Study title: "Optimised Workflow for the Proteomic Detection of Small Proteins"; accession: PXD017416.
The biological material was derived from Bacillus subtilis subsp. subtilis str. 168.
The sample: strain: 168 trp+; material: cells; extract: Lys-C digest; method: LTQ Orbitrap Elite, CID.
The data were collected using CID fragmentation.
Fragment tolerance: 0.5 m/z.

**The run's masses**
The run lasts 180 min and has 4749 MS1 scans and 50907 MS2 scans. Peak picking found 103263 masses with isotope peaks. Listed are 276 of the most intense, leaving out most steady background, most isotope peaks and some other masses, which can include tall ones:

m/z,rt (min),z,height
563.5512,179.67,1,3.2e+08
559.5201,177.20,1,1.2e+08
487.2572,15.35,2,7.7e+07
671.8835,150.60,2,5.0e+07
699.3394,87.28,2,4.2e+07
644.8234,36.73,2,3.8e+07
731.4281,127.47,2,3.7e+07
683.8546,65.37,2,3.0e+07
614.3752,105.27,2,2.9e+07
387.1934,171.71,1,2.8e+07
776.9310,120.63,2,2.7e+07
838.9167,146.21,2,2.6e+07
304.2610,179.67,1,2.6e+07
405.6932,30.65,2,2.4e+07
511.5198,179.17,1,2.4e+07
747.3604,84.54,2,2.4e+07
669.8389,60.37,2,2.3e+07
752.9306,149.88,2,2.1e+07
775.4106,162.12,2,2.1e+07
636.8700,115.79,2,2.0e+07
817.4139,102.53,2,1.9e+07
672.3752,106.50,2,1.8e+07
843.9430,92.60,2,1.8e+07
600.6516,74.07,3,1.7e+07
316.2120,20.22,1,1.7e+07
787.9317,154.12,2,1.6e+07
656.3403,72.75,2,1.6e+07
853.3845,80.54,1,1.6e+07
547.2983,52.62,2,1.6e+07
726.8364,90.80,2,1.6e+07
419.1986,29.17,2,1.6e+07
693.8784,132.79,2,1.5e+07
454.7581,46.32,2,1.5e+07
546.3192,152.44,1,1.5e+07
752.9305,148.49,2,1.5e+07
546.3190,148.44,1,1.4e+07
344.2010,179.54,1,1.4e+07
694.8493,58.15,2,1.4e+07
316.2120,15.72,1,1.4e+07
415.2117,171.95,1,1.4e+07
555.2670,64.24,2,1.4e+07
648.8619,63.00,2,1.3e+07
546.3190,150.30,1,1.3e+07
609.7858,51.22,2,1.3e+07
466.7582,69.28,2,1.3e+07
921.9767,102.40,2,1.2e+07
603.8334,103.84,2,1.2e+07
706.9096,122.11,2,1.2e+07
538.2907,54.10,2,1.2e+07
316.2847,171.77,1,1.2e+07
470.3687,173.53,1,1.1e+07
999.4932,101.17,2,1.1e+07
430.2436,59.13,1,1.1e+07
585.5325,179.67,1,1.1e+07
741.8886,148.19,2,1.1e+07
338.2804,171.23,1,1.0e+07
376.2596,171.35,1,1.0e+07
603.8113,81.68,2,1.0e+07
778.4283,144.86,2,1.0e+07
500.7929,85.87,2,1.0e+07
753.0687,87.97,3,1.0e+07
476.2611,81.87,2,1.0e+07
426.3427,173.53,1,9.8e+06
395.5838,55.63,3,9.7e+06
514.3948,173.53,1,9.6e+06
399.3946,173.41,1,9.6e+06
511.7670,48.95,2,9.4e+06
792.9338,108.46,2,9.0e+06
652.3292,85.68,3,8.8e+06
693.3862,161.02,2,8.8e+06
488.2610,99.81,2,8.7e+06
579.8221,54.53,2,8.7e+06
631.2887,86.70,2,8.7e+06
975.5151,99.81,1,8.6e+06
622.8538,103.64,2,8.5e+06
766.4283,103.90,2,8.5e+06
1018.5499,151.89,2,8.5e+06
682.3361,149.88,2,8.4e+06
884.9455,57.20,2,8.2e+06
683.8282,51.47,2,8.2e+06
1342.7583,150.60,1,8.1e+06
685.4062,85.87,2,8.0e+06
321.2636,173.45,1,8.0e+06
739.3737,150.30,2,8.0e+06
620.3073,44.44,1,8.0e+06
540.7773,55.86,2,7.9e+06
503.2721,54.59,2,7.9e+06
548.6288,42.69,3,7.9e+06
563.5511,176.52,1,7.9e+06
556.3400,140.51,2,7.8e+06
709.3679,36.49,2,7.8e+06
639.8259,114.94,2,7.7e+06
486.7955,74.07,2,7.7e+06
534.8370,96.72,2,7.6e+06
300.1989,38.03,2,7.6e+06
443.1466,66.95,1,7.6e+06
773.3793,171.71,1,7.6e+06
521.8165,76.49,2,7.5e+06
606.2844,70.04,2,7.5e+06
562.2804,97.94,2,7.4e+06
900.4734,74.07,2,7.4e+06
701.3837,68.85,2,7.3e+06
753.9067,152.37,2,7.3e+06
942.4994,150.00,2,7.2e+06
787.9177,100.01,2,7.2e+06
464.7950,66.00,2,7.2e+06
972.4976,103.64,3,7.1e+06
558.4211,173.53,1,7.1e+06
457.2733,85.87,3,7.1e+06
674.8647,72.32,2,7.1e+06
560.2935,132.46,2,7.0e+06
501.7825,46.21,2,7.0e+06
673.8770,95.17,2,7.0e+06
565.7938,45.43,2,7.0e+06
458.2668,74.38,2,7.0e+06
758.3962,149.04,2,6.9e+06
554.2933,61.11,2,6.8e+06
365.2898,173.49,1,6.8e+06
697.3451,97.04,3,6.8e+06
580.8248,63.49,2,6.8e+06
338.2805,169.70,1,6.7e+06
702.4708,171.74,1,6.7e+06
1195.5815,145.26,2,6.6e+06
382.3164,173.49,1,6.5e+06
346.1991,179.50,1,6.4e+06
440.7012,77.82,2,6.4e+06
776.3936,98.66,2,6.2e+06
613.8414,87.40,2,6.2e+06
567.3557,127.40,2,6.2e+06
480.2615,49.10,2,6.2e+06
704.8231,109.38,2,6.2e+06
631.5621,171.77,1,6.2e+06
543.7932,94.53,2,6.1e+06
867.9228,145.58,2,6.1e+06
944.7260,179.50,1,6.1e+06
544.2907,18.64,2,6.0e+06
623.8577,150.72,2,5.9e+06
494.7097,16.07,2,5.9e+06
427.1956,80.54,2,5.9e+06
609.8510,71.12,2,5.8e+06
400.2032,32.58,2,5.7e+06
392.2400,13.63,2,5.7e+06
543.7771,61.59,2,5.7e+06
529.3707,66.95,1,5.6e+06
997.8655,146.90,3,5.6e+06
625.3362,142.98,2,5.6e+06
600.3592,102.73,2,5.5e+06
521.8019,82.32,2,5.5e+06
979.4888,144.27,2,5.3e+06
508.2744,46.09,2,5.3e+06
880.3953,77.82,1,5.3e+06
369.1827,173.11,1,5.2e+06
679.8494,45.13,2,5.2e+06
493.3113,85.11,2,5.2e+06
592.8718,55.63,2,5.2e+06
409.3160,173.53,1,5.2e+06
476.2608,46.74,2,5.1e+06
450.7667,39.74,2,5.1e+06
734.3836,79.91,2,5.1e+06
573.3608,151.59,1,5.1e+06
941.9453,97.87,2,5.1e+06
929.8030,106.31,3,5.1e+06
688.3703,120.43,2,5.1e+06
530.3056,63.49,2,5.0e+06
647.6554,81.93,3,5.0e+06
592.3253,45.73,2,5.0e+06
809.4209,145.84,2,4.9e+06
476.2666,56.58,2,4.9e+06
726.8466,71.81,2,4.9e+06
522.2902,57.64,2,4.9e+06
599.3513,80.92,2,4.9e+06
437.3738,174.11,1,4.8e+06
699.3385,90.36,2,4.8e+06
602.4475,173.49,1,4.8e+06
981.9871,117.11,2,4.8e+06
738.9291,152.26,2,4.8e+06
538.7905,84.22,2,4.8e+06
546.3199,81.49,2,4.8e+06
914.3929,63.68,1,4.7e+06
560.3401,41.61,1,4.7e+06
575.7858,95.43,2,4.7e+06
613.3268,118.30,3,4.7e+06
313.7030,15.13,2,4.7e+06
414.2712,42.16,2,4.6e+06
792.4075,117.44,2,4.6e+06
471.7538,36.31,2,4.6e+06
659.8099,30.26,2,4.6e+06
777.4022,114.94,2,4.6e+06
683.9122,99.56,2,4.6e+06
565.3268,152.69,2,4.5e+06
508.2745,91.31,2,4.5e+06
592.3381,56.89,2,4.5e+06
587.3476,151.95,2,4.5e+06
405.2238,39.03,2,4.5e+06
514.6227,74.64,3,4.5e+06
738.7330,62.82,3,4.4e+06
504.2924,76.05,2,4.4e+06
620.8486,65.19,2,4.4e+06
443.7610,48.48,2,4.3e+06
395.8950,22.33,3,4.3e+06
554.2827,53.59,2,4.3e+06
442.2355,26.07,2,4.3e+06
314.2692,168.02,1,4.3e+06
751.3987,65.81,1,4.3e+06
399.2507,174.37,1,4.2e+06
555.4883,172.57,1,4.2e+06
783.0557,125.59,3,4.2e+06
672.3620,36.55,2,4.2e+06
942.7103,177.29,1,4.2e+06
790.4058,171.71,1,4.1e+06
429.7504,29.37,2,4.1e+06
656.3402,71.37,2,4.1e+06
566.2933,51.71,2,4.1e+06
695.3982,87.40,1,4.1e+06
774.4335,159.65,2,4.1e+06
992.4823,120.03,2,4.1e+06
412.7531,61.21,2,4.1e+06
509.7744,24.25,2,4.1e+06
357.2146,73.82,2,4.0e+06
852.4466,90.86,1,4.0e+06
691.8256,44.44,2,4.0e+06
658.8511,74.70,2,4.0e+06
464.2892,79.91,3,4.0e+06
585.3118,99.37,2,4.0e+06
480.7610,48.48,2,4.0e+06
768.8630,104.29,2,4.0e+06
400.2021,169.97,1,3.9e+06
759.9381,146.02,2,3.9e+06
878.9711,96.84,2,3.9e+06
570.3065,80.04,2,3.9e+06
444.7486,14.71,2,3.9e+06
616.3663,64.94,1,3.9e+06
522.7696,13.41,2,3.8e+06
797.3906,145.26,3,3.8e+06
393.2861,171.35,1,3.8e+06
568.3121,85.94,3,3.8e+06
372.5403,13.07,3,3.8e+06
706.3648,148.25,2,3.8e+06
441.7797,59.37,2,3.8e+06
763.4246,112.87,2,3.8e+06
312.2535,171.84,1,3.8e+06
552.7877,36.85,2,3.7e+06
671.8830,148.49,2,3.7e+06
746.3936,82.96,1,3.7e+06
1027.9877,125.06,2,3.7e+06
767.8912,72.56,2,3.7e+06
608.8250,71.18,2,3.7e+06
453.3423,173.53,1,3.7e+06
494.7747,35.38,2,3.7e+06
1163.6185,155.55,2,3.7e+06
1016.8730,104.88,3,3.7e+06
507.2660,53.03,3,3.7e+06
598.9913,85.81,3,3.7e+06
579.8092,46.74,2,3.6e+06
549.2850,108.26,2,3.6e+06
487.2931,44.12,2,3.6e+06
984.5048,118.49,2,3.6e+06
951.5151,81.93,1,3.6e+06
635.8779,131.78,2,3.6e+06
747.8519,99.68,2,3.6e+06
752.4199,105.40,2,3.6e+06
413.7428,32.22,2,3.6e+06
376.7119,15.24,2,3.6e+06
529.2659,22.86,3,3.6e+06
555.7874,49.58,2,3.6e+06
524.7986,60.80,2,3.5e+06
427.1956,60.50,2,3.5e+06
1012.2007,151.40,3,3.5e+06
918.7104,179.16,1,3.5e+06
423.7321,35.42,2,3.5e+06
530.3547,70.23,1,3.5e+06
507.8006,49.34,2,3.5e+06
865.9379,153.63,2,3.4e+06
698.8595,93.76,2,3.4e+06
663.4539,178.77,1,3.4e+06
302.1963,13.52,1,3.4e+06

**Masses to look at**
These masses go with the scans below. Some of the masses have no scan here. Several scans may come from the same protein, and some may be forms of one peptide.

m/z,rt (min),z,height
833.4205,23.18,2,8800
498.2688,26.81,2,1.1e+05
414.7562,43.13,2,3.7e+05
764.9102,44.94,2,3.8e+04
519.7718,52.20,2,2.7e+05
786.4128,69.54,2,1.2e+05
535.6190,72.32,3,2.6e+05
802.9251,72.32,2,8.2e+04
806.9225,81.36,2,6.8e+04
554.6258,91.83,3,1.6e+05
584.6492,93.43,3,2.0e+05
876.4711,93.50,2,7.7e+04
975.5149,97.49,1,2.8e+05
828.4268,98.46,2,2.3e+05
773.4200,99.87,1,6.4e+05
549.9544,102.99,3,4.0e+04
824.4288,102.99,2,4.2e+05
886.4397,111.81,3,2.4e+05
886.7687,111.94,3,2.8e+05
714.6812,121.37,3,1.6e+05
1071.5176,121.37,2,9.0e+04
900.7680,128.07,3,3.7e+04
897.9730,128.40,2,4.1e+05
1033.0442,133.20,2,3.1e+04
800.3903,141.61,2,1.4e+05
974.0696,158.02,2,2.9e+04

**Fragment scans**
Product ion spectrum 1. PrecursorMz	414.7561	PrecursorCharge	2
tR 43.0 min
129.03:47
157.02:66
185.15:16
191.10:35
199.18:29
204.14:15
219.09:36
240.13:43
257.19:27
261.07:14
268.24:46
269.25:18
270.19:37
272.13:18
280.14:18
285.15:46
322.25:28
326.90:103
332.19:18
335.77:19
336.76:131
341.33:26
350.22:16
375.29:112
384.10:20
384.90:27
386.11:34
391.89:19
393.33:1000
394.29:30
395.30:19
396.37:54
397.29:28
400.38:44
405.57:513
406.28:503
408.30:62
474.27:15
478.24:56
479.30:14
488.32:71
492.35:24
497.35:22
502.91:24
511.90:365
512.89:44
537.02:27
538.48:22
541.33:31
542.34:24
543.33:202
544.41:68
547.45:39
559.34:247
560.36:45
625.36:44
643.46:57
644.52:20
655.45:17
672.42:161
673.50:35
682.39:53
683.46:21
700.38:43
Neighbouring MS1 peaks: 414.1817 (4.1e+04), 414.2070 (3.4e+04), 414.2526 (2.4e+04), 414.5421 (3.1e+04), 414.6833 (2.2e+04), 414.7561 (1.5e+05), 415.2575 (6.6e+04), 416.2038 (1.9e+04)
Suggested sequence: [+43.0058]-LLARAGGK
Posterior probability: 85%
Next best: something unlisted, probability 15%
Fragment ions: 405.57 is precursor-H2O++; 559.34 is y6; 672.42 is y7; 336.76 is y7++; 488.32 is y5; 157.02 is b1; 682.39 is b7; 560.36 is y6 isotope; 625.36 is b6; 270.19 is b2; 673.50 is y7 isotope; 541.33 is y6-H2O; 341.33 is b3; 497.35 is b4; 683.46 is b7 isotope; 204.14 is y2

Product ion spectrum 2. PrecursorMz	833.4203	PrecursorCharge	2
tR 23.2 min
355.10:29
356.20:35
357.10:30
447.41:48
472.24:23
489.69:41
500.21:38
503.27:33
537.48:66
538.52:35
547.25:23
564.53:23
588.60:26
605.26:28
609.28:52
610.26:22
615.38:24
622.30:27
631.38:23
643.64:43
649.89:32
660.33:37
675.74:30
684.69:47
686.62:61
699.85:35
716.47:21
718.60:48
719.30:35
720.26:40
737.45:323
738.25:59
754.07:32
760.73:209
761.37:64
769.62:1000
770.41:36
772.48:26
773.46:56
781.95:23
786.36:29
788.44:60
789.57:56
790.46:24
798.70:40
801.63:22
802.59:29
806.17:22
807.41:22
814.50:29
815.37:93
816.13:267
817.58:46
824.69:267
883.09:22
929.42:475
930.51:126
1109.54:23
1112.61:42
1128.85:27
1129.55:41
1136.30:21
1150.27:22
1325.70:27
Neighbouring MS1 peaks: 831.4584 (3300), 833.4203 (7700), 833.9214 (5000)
Suggested sequence: RNASAGGSLDAERFSK
Posterior probability: 99%
Fragment ions: 929.42 is b10; 737.45 is y6; 824.69 is precursor-H2O++; 760.73 is b15++; 930.51 is b10 isotope; 537.48 is y4; 738.25 is y6 isotope; 1112.61 is b12-NH3; 1129.55 is b12; 500.21 is b5; 814.50 is b9; 472.24 is a5; 1109.54 is y10

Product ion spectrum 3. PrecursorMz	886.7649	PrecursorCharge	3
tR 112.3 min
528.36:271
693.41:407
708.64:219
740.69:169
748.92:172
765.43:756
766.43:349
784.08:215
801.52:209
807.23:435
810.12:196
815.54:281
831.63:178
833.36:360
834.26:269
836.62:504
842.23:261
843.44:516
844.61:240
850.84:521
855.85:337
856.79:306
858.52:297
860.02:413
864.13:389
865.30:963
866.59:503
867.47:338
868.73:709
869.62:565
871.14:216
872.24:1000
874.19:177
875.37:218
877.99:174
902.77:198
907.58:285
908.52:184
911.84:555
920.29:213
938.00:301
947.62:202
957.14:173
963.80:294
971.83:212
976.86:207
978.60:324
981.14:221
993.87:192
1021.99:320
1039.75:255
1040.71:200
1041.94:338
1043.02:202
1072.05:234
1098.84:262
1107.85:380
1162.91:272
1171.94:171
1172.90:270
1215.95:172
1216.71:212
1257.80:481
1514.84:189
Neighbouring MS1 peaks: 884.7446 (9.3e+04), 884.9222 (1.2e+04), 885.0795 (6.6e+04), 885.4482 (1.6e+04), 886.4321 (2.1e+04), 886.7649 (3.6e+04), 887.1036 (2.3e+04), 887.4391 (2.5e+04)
Suggested sequence: N[+0.9840]SIEATDGTPAHLQMLAAAGDFEGLK
Posterior probability: 45%
Next best: NSIEATDGTPAHLQ[+0.9840]MLAAAGDFEGLK, probability 30%; NSIEATDGTPAHLQMLAAAGDFEGLK selected as M+1, probability 5%; something unlisted, probability 20%
Fragment ions for the first candidate: 765.43 is y7; 911.84 is b18++; 836.62 is y8 or y16++; 1107.85 is y22++; 766.43 is y7 isotope; 978.60 is y10; 1021.99 is y20++; 907.58 is y9; 1072.05 is y21++; 708.64 is y6; 947.62 is b19++; 908.52 is y9 isotope; 1171.94 is b23++ or y23++

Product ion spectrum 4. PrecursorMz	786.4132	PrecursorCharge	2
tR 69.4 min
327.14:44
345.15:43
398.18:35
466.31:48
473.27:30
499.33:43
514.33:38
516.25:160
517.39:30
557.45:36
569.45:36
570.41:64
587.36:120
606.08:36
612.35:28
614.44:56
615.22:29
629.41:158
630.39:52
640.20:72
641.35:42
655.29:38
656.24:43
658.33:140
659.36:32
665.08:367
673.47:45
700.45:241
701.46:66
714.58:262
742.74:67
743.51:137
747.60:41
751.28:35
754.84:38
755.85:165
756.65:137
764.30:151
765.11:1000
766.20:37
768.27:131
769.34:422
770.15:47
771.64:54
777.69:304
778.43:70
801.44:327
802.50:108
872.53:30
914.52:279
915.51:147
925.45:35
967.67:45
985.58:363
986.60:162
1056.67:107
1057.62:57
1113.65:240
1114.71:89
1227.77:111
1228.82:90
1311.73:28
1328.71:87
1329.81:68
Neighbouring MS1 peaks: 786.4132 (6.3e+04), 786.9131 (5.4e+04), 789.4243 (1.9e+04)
Suggested sequence: [+43.0058]-TVTNGAALTAYYRK
Posterior probability: 85%
Next best: something unlisted, probability 15%
Fragment ions: 665.08 is y12++; 985.58 is y8; 801.44 is y6; 777.69 is precursor-H2O++; 914.52 is y7; 714.58 is y13++; 700.45 is y5; 1113.65 is y10; 986.60 is y8 isotope; 516.25 is b5; 629.41 is y4; 915.51 is y7 isotope; 658.33 is b7; 587.36 is b6; 1227.77 is y11; 802.50 is y6 isotope; 1056.67 is y9; 1228.82 is y11 isotope; 1114.71 is y10 isotope; 1328.71 is y12; 1329.81 is y12 isotope; 701.46 is y5 isotope; 570.41 is b6-NH3; 1057.62 is y9 isotope; 614.44 is y11++; 466.31 is y3; 967.67 is y8-H2O; 327.14 is b3-H2O; 345.15 is b3; 499.33 is b5-NH3; 557.45 is y10++; 569.45 is b6-H2O; 925.45 is b10-H2O; 659.36 is b7 isotope; 517.39 is b5 isotope; 872.53 is b9; 612.35 is y4-NH3; 1311.73 is y12-NH3

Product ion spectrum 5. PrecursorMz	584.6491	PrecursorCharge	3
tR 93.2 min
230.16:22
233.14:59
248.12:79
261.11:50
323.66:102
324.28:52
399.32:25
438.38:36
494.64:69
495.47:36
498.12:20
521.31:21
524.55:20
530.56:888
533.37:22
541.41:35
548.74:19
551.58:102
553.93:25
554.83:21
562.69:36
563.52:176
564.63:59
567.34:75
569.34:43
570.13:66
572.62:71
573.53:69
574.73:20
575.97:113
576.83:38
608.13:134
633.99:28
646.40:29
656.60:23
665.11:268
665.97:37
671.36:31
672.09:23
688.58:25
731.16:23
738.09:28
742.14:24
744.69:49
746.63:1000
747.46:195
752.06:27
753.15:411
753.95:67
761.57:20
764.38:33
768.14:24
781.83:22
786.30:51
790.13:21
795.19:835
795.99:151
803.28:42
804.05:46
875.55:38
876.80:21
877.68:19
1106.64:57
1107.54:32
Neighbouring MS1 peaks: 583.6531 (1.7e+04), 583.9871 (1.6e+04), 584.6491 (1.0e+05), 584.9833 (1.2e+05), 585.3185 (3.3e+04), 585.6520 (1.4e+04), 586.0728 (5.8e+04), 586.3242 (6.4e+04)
Suggested sequence: YPYNLLINDLRETK
Posterior probability: 99%
Fragment ions: 746.63 is y12++; 530.56 is y13+++; 795.19 is y13++; 753.15 is b12++; 665.11 is y11++; 608.13 is y10++; 551.58 is y9++; 323.66 is y5++; 248.12 is y2; 233.14 is a2; 1106.64 is b9; 261.11 is b2; 875.55 is y7; 438.38 is y7++; 764.38 is b6; 1107.54 is b9 isotope; 646.40 is y5; 688.58 is b11++; 230.16 is y2-H2O; 533.37 is y4

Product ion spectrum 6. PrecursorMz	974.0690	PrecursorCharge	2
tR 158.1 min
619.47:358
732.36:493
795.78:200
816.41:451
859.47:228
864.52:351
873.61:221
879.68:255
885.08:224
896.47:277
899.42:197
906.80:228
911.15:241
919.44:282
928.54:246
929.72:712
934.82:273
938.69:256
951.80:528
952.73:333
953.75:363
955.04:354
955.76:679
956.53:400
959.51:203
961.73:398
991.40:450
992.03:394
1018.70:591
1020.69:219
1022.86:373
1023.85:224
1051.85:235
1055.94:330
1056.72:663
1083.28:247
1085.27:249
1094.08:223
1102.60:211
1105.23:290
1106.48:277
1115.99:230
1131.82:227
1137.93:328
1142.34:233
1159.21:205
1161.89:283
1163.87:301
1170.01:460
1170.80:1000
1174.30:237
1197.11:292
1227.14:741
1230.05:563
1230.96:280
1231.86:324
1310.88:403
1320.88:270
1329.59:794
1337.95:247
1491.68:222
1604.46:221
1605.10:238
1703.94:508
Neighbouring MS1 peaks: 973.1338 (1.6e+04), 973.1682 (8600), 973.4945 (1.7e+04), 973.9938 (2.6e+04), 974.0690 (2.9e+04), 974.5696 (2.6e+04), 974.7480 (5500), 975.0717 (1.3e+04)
Suggested sequence: [+43.0058]-QIFASLLLGQTLYIVPK
Posterior probability: 90%
Fragment ions: 929.72 is b8; 1018.70 is y9; 1703.94 is b15; 732.36 is y6; 816.41 is b7; 961.73 is y8; 619.47 is y5; 1605.10 is b14; 1131.82 is y10; 1491.68 is b13

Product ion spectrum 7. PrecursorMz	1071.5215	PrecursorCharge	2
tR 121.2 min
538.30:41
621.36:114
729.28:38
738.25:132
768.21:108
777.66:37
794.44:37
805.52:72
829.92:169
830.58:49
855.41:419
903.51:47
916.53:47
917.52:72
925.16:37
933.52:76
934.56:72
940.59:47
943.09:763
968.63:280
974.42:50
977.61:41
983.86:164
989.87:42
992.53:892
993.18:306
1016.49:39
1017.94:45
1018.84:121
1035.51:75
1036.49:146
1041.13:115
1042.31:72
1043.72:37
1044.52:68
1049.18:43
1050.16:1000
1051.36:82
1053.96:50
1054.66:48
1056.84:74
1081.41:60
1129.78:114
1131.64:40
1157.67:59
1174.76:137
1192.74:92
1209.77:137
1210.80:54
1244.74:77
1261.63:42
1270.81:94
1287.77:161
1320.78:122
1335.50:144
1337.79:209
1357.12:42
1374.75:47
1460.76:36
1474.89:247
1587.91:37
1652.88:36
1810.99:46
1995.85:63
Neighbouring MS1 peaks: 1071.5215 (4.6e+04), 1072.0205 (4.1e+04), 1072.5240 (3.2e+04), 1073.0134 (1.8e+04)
Suggested sequence: [+43.0058]-DVPEALHQQILSFC[+57.0215]EANK
Posterior probability: 75%
Next best: something unlisted, probability 25%
Fragment ions: 992.53 is y17++; 943.09 is y16++; 855.41 is y7; 968.63 is y8; 1474.89 is y12; 1337.79 is y11; 829.92 is y14++; 983.86 is y17-H2O++; 1287.77 is b11; 1174.76 is b10; 1209.77 is y10; 738.25 is y12++; 1320.78 is y11-NH3; 621.36 is y5; 768.21 is y6; 1270.81 is b11-NH3; 1192.74 is y10-NH3; 933.52 is b8; 805.52 is b7; 1044.52 is b9-NH3; 1157.67 is b10-NH3; 1210.80 is y10 isotope; 916.53 is b8-NH3; 1374.75 is b12; 1810.99 is b15; 777.66 is a7; 794.44 is y13++; 1587.91 is y13; 1043.72 is b9-H2O

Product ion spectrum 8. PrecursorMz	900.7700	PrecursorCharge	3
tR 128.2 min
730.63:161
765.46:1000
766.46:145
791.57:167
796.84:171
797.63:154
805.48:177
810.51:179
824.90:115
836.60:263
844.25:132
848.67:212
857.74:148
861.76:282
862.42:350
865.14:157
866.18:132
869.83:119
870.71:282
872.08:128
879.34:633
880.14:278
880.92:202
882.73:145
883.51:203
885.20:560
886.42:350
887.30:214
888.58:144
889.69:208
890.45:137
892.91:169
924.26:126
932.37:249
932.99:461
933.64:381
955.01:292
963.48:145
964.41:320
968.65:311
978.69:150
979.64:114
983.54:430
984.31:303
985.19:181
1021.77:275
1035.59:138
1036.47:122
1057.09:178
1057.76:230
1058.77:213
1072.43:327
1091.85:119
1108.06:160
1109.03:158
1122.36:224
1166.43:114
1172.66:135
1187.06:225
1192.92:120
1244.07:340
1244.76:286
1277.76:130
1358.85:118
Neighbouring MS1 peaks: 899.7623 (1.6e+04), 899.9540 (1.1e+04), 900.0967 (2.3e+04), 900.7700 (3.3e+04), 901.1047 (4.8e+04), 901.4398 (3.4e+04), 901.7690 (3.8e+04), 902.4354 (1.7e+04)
Suggested sequence: [+43.0058]-NSIEATDGTPAHLQMLAAAGDFEGLK
Posterior probability: 25%
Next best: something unlisted, probability 75%
Fragment ions: 765.46 is y7; 885.20 is y17++; 932.99 is b18++; 1072.43 is y21++; 964.41 is y19++; 968.65 is b19++; 1021.77 is y20++; 836.60 is y8 or y16++; 932.37 is b9; 805.48 is b15++; 978.69 is y10; 766.46 is y7 isotope; 1277.76 is b25++; 1192.92 is b23++; 979.64 is y10 isotope

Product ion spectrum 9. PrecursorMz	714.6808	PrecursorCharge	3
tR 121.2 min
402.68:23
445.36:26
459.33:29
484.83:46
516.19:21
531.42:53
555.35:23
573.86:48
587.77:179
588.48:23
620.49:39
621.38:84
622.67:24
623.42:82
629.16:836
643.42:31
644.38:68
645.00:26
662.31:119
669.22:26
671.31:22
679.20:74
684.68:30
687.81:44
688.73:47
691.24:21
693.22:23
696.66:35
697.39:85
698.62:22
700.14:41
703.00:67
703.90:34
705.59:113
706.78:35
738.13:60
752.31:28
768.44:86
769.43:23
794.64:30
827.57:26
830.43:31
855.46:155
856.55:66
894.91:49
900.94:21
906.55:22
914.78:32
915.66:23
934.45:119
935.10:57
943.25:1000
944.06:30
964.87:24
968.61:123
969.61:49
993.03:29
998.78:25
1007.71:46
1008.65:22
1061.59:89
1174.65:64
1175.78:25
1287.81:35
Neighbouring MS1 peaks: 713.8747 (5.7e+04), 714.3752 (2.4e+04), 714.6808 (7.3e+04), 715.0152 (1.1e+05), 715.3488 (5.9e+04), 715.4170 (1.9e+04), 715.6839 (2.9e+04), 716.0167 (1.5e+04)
Suggested sequence: [+43.0058]-DVPEALHQQILSFC[+57.0215]EANK
Posterior probability: 80%
Next best: something unlisted, probability 20%
Fragment ions: 943.25 is y16++; 629.16 is y16+++; 587.77 is b10++; 855.46 is y7; 968.61 is y8; 662.31 is y17+++; 934.45 is y16-NH3++ or y16-H2O++; 1061.59 is b9; 768.44 is y6; 621.38 is y5; 623.42 is y16-H2O+++ or y16-NH3+++; 644.38 is b11++; 856.55 is y7 isotope; 1174.65 is b10; 738.13 is y12++; 531.42 is b9++; 969.61 is y8 isotope; 484.83 is y8++; 1287.81 is b11; 794.64 is y13++; 1175.78 is b10 isotope; 555.35 is b5; 769.43 is y6 isotope

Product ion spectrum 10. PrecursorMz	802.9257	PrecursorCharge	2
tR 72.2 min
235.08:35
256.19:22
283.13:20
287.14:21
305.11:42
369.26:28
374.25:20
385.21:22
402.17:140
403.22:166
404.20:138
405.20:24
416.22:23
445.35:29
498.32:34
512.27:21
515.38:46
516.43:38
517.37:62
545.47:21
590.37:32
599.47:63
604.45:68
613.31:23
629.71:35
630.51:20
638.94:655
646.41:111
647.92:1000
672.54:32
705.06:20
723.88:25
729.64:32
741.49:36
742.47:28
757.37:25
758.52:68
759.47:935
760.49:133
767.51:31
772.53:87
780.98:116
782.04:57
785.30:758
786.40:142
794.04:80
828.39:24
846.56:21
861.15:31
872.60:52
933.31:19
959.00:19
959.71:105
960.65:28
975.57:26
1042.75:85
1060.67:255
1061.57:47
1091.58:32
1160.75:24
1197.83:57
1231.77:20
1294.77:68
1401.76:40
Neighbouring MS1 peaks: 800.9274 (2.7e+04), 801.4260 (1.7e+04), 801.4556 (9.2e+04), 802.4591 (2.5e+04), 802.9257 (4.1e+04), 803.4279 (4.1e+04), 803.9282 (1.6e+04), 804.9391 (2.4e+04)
Suggested sequence: FYPHTSISNLAGIGK
Posterior probability: 99%
Fragment ions: 647.92 is y13++; 759.47 is y8; 638.94 is y13-H2O++; 1060.67 is y11; 760.49 is y8 isotope; 646.41 is b5; 959.71 is y10; 1042.75 is y11-H2O; 794.04 is precursor-H2O++; 1294.77 is y13; 599.47 is y12++; 517.37 is a4; 1197.83 is y12; 872.60 is y9; 1061.57 is y11 isotope; 1401.76 is b13; 741.49 is y8-H2O; 729.64 is y14++; 672.54 is y7; 445.35 is y5; 960.65 is y10 isotope; 1160.75 is b10; 828.39 is b7-H2O; 545.47 is b4; 846.56 is b7; 1231.77 is b11; 283.13 is a2; 374.25 is y4

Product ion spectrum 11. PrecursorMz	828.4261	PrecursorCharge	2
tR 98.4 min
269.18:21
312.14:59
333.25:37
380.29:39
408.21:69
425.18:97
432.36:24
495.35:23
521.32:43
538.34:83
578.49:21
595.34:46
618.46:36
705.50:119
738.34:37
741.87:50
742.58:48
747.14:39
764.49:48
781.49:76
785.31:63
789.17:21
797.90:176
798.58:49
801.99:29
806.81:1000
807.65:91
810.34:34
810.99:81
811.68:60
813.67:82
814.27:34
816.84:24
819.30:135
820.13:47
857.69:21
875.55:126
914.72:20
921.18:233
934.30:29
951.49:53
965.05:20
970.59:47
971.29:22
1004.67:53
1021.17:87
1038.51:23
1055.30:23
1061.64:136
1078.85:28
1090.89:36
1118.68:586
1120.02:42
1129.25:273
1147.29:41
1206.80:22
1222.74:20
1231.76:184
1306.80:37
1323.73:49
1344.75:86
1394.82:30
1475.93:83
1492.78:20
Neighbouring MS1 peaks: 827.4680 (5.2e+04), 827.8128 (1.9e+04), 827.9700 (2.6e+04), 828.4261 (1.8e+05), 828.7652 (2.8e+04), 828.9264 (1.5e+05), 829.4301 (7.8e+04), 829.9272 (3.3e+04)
Suggested sequence: [+43.0058]-HMLIGGEGLSSVVADK
Posterior probability: 85%
Next best: something unlisted, probability 15%
Fragment ions: 1118.68 is y12; 1231.76 is y13; 1061.64 is y11; 819.30 is precursor-H2O++; 875.55 is y9; 705.50 is y7; 425.18 is b3; 1344.75 is y14; 1475.93 is y15; 538.34 is b4; 781.49 is b7; 408.21 is b3-NH3; 312.14 is b2; 951.49 is b9; 1004.67 is y10; 1323.73 is b13; 595.34 is b5; 521.32 is b4-NH3; 333.25 is y3; 618.46 is y6; 1394.82 is b14; 432.36 is y4; 1038.51 is b10; 1206.80 is b12-H2O; 857.69 is y9-H2O; 1492.78 is b15-NH3

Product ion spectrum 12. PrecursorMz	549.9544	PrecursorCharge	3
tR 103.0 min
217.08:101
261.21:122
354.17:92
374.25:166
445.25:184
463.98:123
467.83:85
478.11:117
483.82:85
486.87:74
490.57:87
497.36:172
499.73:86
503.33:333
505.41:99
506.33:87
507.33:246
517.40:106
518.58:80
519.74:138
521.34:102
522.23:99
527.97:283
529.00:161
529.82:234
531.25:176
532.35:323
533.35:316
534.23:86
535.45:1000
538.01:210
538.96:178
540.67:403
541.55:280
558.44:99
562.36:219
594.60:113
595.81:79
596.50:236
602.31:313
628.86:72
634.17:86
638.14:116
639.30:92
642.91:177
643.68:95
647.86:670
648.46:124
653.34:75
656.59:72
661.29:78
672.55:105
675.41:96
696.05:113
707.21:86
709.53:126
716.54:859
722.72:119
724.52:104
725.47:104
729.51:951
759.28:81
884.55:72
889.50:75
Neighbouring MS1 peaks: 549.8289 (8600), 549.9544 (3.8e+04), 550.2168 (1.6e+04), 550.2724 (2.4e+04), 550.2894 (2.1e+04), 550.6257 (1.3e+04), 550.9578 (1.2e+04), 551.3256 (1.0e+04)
Relative to scan 10, the neutral mass is about 43.00 Da heavier. Shared peaks include scan 10's y4, y7, y13++ and y14++. Shifted by that mass: that scan's b7 to 889.50.
Suggested sequence: [+43.0058]-FYPHTSISNLAGIGK
Posterior probability: 85%
Next best: something unlisted, probability 15%
Fragment ions: 729.51 is y14++; 647.86 is y13++; 602.31 is b10++; 445.25 is y5 or b7++; 374.25 is y4; 638.14 is b11++; 672.55 is y7; 558.44 is y6; 354.17 is b2; 661.29 is a5; 889.50 is b7; 486.87 is y14+++; 628.86 is b11-H2O++

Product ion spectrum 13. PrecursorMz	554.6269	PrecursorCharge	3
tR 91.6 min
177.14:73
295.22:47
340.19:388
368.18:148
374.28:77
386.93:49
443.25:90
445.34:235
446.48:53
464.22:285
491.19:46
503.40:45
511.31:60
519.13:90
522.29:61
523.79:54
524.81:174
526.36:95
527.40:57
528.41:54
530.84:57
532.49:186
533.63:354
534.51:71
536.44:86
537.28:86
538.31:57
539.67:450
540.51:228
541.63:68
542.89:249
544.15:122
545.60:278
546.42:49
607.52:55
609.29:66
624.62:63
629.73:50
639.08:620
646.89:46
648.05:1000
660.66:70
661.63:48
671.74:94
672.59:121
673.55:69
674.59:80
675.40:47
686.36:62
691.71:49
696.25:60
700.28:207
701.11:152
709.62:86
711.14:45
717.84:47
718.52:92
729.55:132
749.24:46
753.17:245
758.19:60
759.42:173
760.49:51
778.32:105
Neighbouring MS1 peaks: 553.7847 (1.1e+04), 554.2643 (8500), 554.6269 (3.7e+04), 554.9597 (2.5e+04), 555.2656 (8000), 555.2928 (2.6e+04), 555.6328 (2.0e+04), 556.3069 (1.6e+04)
Against scan 10, this peptide measures about 57.02 Da heavier. The peaks in common include scan 10's y4, y5, y7, y8, y13++ and y14++.
Suggested sequence: [+57.0215]-FYPHTSISNLAGIGK
Posterior probability: 75%
Next best: something unlisted, probability 25%
Fragment ions: 648.05 is y13++; 639.08 is y13-H2O++; 340.19 is a2; 445.34 is y5; 759.42 is y8; 368.18 is b2; 729.55 is y14++; 672.59 is y7; 443.25 is b7-H2O++; 374.28 is y4; 177.14 is a1; 609.29 is b10++; 530.84 is y11++; 446.48 is y5 isotope; 760.49 is y8 isotope

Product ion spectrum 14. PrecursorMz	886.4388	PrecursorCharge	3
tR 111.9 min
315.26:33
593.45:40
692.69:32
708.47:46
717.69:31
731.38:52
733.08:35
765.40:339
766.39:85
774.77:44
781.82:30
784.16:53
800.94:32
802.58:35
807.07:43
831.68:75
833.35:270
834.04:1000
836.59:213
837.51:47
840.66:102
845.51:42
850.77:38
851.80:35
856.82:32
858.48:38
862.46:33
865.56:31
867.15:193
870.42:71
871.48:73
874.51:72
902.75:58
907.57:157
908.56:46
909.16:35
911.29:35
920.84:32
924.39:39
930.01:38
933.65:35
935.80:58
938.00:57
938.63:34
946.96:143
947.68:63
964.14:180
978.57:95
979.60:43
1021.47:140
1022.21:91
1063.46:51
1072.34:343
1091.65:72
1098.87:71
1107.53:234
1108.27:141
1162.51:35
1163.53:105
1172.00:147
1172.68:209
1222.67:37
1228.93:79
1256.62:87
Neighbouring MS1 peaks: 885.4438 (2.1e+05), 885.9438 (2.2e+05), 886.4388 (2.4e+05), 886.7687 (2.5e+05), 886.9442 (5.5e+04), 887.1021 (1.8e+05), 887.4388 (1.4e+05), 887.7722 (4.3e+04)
Suggested sequence: NSIEATDGTPAHLQMLAAAGDFEGLK
Posterior probability: 90%
Fragment ions: 1072.34 is y21++; 765.40 is y7; 1107.53 is y22++; 836.59 is y16++ or y8; 867.15 is b17-H2O++; 964.14 is y19++; 907.57 is y9; 1172.00 is y23++; 946.96 is b19++; 1021.47 is y20++; 840.66 is b16++; 978.57 is y10; 766.39 is y7 isotope; 871.48 is b9-H2O; 1091.65 is y11; 784.16 is b15++; 731.38 is b7; 708.47 is y6; 908.56 is y9 isotope; 979.60 is y10 isotope; 593.45 is y5; 1222.67 is y12; 315.26 is b3; 800.94 is y15++

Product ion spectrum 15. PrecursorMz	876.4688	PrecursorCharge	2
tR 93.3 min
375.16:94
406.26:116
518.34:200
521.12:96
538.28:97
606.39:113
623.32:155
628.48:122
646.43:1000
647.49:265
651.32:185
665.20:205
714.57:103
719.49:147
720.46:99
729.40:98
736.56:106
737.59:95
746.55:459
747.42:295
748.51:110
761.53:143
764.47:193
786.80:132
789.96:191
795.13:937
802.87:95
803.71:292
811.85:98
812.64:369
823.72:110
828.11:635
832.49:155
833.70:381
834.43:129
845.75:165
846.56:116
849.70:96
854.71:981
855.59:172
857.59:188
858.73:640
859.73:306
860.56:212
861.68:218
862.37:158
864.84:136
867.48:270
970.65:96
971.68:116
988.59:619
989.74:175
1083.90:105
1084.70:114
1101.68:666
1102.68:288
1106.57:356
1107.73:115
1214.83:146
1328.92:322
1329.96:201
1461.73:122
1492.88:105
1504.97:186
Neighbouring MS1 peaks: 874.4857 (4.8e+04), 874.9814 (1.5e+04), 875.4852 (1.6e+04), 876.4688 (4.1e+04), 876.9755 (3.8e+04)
The same neutral mass as scan 5, at another charge and at about the same time. Shared peaks include scan 5's b6, b9, y5, y11++, y12++ and y13++.
Suggested sequence: YPYNLLINDLRETK
Posterior probability: 99%
Fragment ions: 646.43 is y5; 795.13 is y13++; 1101.68 is y9; 988.59 is y8; 746.55 is y12++; 1106.57 is b9; 1328.92 is y11; 1102.68 is y9 isotope; 867.48 is precursor-H2O++; 647.49 is y5 isotope; 665.20 is y11++; 1329.96 is y11 isotope; 764.47 is b6; 651.32 is b5; 989.74 is y8 isotope; 623.32 is a5; 1214.83 is y10; 761.53 is y6; 406.26 is b3-H2O; 1107.73 is b9 isotope; 538.28 is b4

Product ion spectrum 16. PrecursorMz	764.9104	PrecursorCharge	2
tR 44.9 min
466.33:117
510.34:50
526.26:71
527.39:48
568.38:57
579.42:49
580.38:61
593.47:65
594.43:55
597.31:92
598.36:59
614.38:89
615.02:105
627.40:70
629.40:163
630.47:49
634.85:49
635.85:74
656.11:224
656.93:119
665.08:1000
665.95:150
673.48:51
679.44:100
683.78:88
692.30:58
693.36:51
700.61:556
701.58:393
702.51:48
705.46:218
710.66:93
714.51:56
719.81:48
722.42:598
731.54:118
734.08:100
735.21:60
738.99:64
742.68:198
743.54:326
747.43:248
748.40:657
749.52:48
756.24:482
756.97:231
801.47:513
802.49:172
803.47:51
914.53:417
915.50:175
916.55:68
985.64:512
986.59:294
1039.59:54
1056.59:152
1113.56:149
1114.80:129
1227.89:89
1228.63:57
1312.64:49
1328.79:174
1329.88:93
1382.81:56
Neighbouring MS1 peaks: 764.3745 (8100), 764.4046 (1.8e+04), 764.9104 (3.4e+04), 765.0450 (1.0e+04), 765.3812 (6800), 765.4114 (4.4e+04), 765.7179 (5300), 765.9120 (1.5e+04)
Against scan 4, this peptide measures about 43.01 Da lighter. The peaks in common include that scan's y8, y9, y10, y11, y11++, y12, y12++ and y13++.
Suggested sequence: TVTNGAALTAYYRK
Posterior probability: 99%
Fragment ions: 665.08 is y12++; 700.61 is y5; 801.47 is y6; 985.64 is y8; 756.24 is precursor-H2O++; 914.53 is y7; 986.59 is y8 isotope; 656.11 is y12-H2O++; 705.46 is y13-H2O++; 915.50 is y7 isotope; 1328.79 is y12; 802.49 is y6 isotope; 629.40 is y4; 1056.59 is y9; 1113.56 is y10; 466.33 is y3; 1329.88 is y12 isotope; 597.31 is b7-H2O; 1227.89 is y11; 614.38 is y11++; 526.26 is b6-H2O; 1382.81 is b13; 714.51 is y13++; 1039.59 is y9-NH3; 630.47 is y4 isotope

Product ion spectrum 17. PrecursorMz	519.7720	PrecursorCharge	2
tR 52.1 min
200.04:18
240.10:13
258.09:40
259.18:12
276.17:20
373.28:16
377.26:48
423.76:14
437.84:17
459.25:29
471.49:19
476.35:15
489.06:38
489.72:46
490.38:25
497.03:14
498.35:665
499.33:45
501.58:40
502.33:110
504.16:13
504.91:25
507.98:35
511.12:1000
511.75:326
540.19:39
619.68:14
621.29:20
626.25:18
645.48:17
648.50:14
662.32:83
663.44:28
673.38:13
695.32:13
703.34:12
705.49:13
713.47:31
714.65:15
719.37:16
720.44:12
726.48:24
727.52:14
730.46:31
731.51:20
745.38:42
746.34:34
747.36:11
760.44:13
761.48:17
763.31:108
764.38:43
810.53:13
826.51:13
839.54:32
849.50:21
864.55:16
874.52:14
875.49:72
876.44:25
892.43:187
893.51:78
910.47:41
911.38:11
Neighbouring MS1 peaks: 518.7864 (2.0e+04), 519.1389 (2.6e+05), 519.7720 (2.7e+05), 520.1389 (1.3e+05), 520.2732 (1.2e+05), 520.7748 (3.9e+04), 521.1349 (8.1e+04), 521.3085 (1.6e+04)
Suggested sequence: [+43.0058]-RIWYTEK
Posterior probability: 85%
Next best: something unlisted, probability 15%
Fragment ions: 511.12 is precursor-H2O++; 511.75 is precursor-NH3++; 892.43 is b6; 763.31 is b5; 662.32 is b4; 893.51 is b6 isotope; 875.49 is b6-NH3; 377.26 is y3; 764.38 is b5 isotope; 745.38 is b5-H2O; 258.09 is y2-H2O; 540.19 is y4; 839.54 is y6; 663.44 is b4 isotope; 876.44 is b6-NH3 isotope; 726.48 is y5; 727.52 is y5 isotope

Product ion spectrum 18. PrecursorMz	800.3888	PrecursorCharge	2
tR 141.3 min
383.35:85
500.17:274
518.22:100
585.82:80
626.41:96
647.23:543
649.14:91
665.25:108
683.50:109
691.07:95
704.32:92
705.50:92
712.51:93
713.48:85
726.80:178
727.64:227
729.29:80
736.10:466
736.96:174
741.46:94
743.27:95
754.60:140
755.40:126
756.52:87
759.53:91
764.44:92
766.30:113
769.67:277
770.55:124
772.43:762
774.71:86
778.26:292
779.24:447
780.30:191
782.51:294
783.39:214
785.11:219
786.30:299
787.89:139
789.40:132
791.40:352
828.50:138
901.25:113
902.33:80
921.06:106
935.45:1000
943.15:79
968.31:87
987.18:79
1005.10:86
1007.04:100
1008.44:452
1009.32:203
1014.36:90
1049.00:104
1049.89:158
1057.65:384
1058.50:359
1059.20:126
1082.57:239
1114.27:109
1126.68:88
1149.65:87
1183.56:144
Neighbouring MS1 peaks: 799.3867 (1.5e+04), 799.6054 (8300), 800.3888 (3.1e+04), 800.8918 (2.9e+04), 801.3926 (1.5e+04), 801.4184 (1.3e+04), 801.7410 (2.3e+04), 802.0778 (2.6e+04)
Suggested sequence: [+43.0058]-MEITFYPLTDAQK
Posterior probability: 80%
Next best: something unlisted, probability 20%
Fragment ions: 935.45 is y8; 772.43 is y7; 647.23 is b5-H2O; 791.40 is precursor-H2O++; 500.17 is b4-H2O; 1082.57 is y9; 1183.56 is y10; 828.50 is b6; 665.25 is b5; 518.22 is b4

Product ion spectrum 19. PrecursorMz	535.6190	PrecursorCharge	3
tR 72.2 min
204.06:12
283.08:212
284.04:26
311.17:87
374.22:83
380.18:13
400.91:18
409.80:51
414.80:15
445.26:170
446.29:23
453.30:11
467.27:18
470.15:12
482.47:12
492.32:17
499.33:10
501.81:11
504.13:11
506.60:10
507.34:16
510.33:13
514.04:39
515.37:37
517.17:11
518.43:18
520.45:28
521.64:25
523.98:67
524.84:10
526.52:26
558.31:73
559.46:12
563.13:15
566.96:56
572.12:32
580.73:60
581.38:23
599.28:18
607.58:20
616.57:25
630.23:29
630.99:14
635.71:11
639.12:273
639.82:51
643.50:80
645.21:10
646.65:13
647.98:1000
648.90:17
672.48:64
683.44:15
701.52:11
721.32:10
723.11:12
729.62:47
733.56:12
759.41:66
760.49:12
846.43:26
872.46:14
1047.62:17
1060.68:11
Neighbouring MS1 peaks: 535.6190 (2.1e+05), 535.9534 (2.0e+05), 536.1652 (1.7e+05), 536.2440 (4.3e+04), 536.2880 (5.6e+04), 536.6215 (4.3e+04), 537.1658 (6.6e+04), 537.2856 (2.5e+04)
The same neutral mass as scan 10, in a different charge state and at about the same time. Recurring here: that scan's b7, y4, y5, y7, y8 and y13++.
Suggested sequence: FYPHTSISNLAGIGK
Posterior probability: 99%
Fragment ions: 647.98 is y13++; 639.12 is y13-H2O++; 283.08 is a2; 445.26 is y5; 311.17 is b2; 374.22 is y4; 558.31 is y6; 759.41 is y8; 672.48 is y7; 580.73 is b10++; 515.37 is b9-H2O++; 846.43 is b7; 616.57 is b11++; 446.29 is y5 isotope; 760.49 is y8 isotope; 559.46 is y6 isotope

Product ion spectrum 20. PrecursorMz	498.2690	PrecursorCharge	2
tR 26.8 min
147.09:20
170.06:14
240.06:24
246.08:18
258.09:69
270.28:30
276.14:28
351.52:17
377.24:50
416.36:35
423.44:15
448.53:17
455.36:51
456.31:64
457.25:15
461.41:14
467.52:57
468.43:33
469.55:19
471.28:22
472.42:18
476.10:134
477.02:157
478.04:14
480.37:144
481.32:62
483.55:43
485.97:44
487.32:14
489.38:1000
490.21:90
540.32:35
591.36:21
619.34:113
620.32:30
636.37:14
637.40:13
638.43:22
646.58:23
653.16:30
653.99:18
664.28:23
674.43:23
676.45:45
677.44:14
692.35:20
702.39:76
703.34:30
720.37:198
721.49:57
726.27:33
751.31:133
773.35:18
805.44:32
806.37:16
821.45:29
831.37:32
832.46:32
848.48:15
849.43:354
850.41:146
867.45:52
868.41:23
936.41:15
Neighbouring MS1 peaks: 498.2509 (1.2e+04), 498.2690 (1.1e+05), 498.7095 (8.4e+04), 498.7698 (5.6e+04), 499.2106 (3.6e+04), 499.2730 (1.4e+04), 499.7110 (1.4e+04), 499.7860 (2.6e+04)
Compared with scan 17, this peptide measures about 43.01 Da lighter. The peaks in common include that scan's y3, y4 and y5. Moved by the same mass: scan 17's b4 to 619.34, b5 to 720.37, b6 to 849.43.
Suggested sequence: RIWYTEK
Posterior probability: 95%
Fragment ions: 489.38 is precursor-H2O++; 849.43 is b6; 720.37 is b5; 850.41 is b6 isotope; 619.34 is b4; 702.39 is b5-H2O; 258.09 is y2-H2O; 456.31 is b3; 721.49 is b5 isotope; 377.24 is y3; 540.32 is y4; 726.27 is y5; 832.46 is b6-NH3; 831.37 is b6-H2O; 270.28 is b2; 620.32 is b4 isotope; 276.14 is y2; 591.36 is a4; 147.09 is y1; 692.35 is a5; 457.25 is b3 isotope

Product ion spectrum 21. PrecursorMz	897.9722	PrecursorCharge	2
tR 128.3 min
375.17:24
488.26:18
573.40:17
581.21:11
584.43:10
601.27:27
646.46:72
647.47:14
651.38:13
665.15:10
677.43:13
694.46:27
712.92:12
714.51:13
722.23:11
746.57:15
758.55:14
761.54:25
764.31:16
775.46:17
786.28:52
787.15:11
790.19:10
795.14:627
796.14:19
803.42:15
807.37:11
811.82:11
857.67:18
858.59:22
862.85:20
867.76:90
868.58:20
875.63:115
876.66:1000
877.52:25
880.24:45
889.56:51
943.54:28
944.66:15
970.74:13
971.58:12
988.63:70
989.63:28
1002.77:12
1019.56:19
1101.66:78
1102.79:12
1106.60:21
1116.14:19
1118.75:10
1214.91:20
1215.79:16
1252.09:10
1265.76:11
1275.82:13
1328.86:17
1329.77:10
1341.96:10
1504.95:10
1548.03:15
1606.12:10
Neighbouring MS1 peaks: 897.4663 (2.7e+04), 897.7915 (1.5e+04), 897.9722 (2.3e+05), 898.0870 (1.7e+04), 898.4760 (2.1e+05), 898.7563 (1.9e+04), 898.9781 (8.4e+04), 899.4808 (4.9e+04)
Against scan 5, this peptide measures about 43.00 Da heavier. The peaks in common include that scan's y5, y7 and y13++.
Suggested sequence: [+43.0058]-YPYNLLINDLRETK
Posterior probability: 85%
Next best: something unlisted, probability 15%
Fragment ions: 795.14 is y13++; 875.63 is y7; 1101.66 is y9; 646.46 is y5; 988.63 is y8; 786.28 is y13-H2O++; 989.63 is y8 isotope; 694.46 is b5; 761.54 is y6; 858.59 is y7-NH3; 647.47 is y5 isotope; 1102.79 is y9 isotope

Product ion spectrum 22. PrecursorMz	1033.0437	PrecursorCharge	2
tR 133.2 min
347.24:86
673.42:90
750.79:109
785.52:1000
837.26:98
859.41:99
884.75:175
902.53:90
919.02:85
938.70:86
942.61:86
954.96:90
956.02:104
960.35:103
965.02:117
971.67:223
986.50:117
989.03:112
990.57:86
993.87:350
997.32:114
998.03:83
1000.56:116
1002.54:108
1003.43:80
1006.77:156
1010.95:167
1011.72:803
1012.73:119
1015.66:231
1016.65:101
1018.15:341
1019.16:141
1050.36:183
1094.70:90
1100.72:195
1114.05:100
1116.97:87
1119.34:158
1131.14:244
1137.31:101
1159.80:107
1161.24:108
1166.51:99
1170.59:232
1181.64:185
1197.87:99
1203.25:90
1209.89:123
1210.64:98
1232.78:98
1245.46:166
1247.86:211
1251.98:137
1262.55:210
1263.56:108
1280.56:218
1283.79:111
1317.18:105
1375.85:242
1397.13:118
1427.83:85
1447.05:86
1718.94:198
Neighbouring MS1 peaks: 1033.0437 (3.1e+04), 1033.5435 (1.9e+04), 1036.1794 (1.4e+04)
Suggested sequence: [+43.0058]-AFWNKQFESVPELVSLK
Posterior probability: 70%
Next best: AFWNK[+43.0058]QFESVPELVSLK, probability 15%; something unlisted, probability 15%
These differ only in where the modification sits.
Fragment ions for the first candidate: 785.52 is y7; 1375.85 is y12; 971.67 is y9; 1280.56 is b10; 1247.86 is y11; 1718.94 is b14; 1100.72 is y10; 1181.64 is b9; 884.75 is y8; 902.53 is y15++; 1094.70 is b8; 673.42 is b5-NH3; 347.24 is y3

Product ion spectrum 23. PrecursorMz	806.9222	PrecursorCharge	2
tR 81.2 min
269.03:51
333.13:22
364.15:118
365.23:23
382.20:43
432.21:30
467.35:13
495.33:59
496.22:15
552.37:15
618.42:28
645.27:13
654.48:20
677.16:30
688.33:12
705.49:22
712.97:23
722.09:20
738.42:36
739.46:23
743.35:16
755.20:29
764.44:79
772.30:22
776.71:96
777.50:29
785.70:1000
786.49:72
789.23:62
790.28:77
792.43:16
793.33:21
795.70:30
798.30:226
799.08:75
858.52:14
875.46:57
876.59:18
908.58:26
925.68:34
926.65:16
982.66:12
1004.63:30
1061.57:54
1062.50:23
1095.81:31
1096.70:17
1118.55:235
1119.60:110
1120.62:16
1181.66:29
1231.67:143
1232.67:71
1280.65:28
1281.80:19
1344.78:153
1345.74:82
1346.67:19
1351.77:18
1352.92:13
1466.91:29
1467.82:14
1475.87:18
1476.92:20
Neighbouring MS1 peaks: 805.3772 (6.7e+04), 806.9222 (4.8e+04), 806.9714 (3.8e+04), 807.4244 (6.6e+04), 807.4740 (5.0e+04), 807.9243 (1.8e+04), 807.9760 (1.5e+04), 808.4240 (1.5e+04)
Compared with scan 11, the neutral mass is about 43.01 Da lighter. Recurring here: that scan's y6, y7, y9, y10, y11, y12, y13 and y14. Moved by the same mass: scan 11's b2 to 269.03, b3 to 382.20, b4 to 495.33, b7 to 738.42, b9 to 908.58.
Suggested sequence: HMLIGGEGLSSVVADK
Posterior probability: 99%
Fragment ions: 1118.55 is y12; 1344.78 is y14; 1231.67 is y13; 364.15 is b3-H2O; 1119.60 is y12 isotope; 1345.74 is y14 isotope; 1232.67 is y13 isotope; 495.33 is b4; 875.46 is y9; 1061.57 is y11; 269.03 is b2; 382.20 is b3; 738.42 is b7; 1004.63 is y10; 432.21 is y4; 1181.66 is b12; 1280.65 is b13; 618.42 is y6; 908.58 is b9; 1062.50 is y11 isotope; 333.13 is y3; 705.49 is y7; 1281.80 is b13 isotope; 1351.77 is b14; 876.59 is y9 isotope; 496.22 is b4 isotope; 1352.92 is b14 isotope

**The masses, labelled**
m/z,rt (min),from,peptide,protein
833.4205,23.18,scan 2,RNASAGGSLDAERFSK,srfAA
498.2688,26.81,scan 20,RIWYTEK,srfAA
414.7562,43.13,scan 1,[+43.0058]-LLARAGGK,srfAA
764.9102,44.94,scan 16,TVTNGAALTAYYRK,srfAA
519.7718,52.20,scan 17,[+43.0058]-RIWYTEK,srfAA
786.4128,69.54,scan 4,[+43.0058]-TVTNGAALTAYYRK,srfAA
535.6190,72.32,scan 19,FYPHTSISNLAGIGK,srfAA
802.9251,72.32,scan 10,FYPHTSISNLAGIGK,srfAA
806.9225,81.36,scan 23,HMLIGGEGLSSVVADK,srfAA
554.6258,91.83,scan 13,[+57.0215]-FYPHTSISNLAGIGK (uncertain),"srfAA, if the peptide is right"
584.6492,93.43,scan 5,YPYNLLINDLRETK,srfAA
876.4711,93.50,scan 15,YPYNLLINDLRETK,srfAA
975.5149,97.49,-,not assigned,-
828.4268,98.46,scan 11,[+43.0058]-HMLIGGEGLSSVVADK,srfAA
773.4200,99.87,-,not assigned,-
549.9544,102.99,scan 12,[+43.0058]-FYPHTSISNLAGIGK,srfAA
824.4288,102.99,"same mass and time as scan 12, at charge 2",[+43.0058]-FYPHTSISNLAGIGK,srfAA
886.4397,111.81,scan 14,NSIEATDGTPAHLQMLAAAGDFEGLK,srfAA
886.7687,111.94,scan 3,N[+0.9840]SIEATDGTPAHLQMLAAAGDFEGLK (only a guess),"srfAA, if the peptide is right"
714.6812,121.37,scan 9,[+43.0058]-DVPEALHQQILSFC[+57.0215]EANK (uncertain),"srfAA, if the peptide is right"
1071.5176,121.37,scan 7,[+43.0058]-DVPEALHQQILSFC[+57.0215]EANK (uncertain),"srfAA, if the peptide is right"
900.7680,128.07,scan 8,[+43.0058]-NSIEATDGTPAHLQMLAAAGDFEGLK (only a guess),"srfAA, if the peptide is right"
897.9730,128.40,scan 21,[+43.0058]-YPYNLLINDLRETK,srfAA
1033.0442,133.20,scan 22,[+43.0058]-AFWNKQFESVPELVSLK (site uncertain),srfAA
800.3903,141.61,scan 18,[+43.0058]-MEITFYPLTDAQK (uncertain),"srfAA, if the peptide is right"
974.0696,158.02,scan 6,[+43.0058]-QIFASLLLGQTLYIVPK,srfAA

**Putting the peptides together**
- Scans 1, 2, 4, 5, 6, 10, 11, 12, 14, 15, 16, 17, 19, 20, 21, 22 and 23: 10 peptides of Surfactin synthase subunit 1 (srfAA, P27206). These scans cover residues 14-35, 197-229, 328-341, 446-453, 659-675, 677-716 and 719-734 of its 3587 residues. Scans 3, 7, 8, 9, 13 and 18 may belong here too.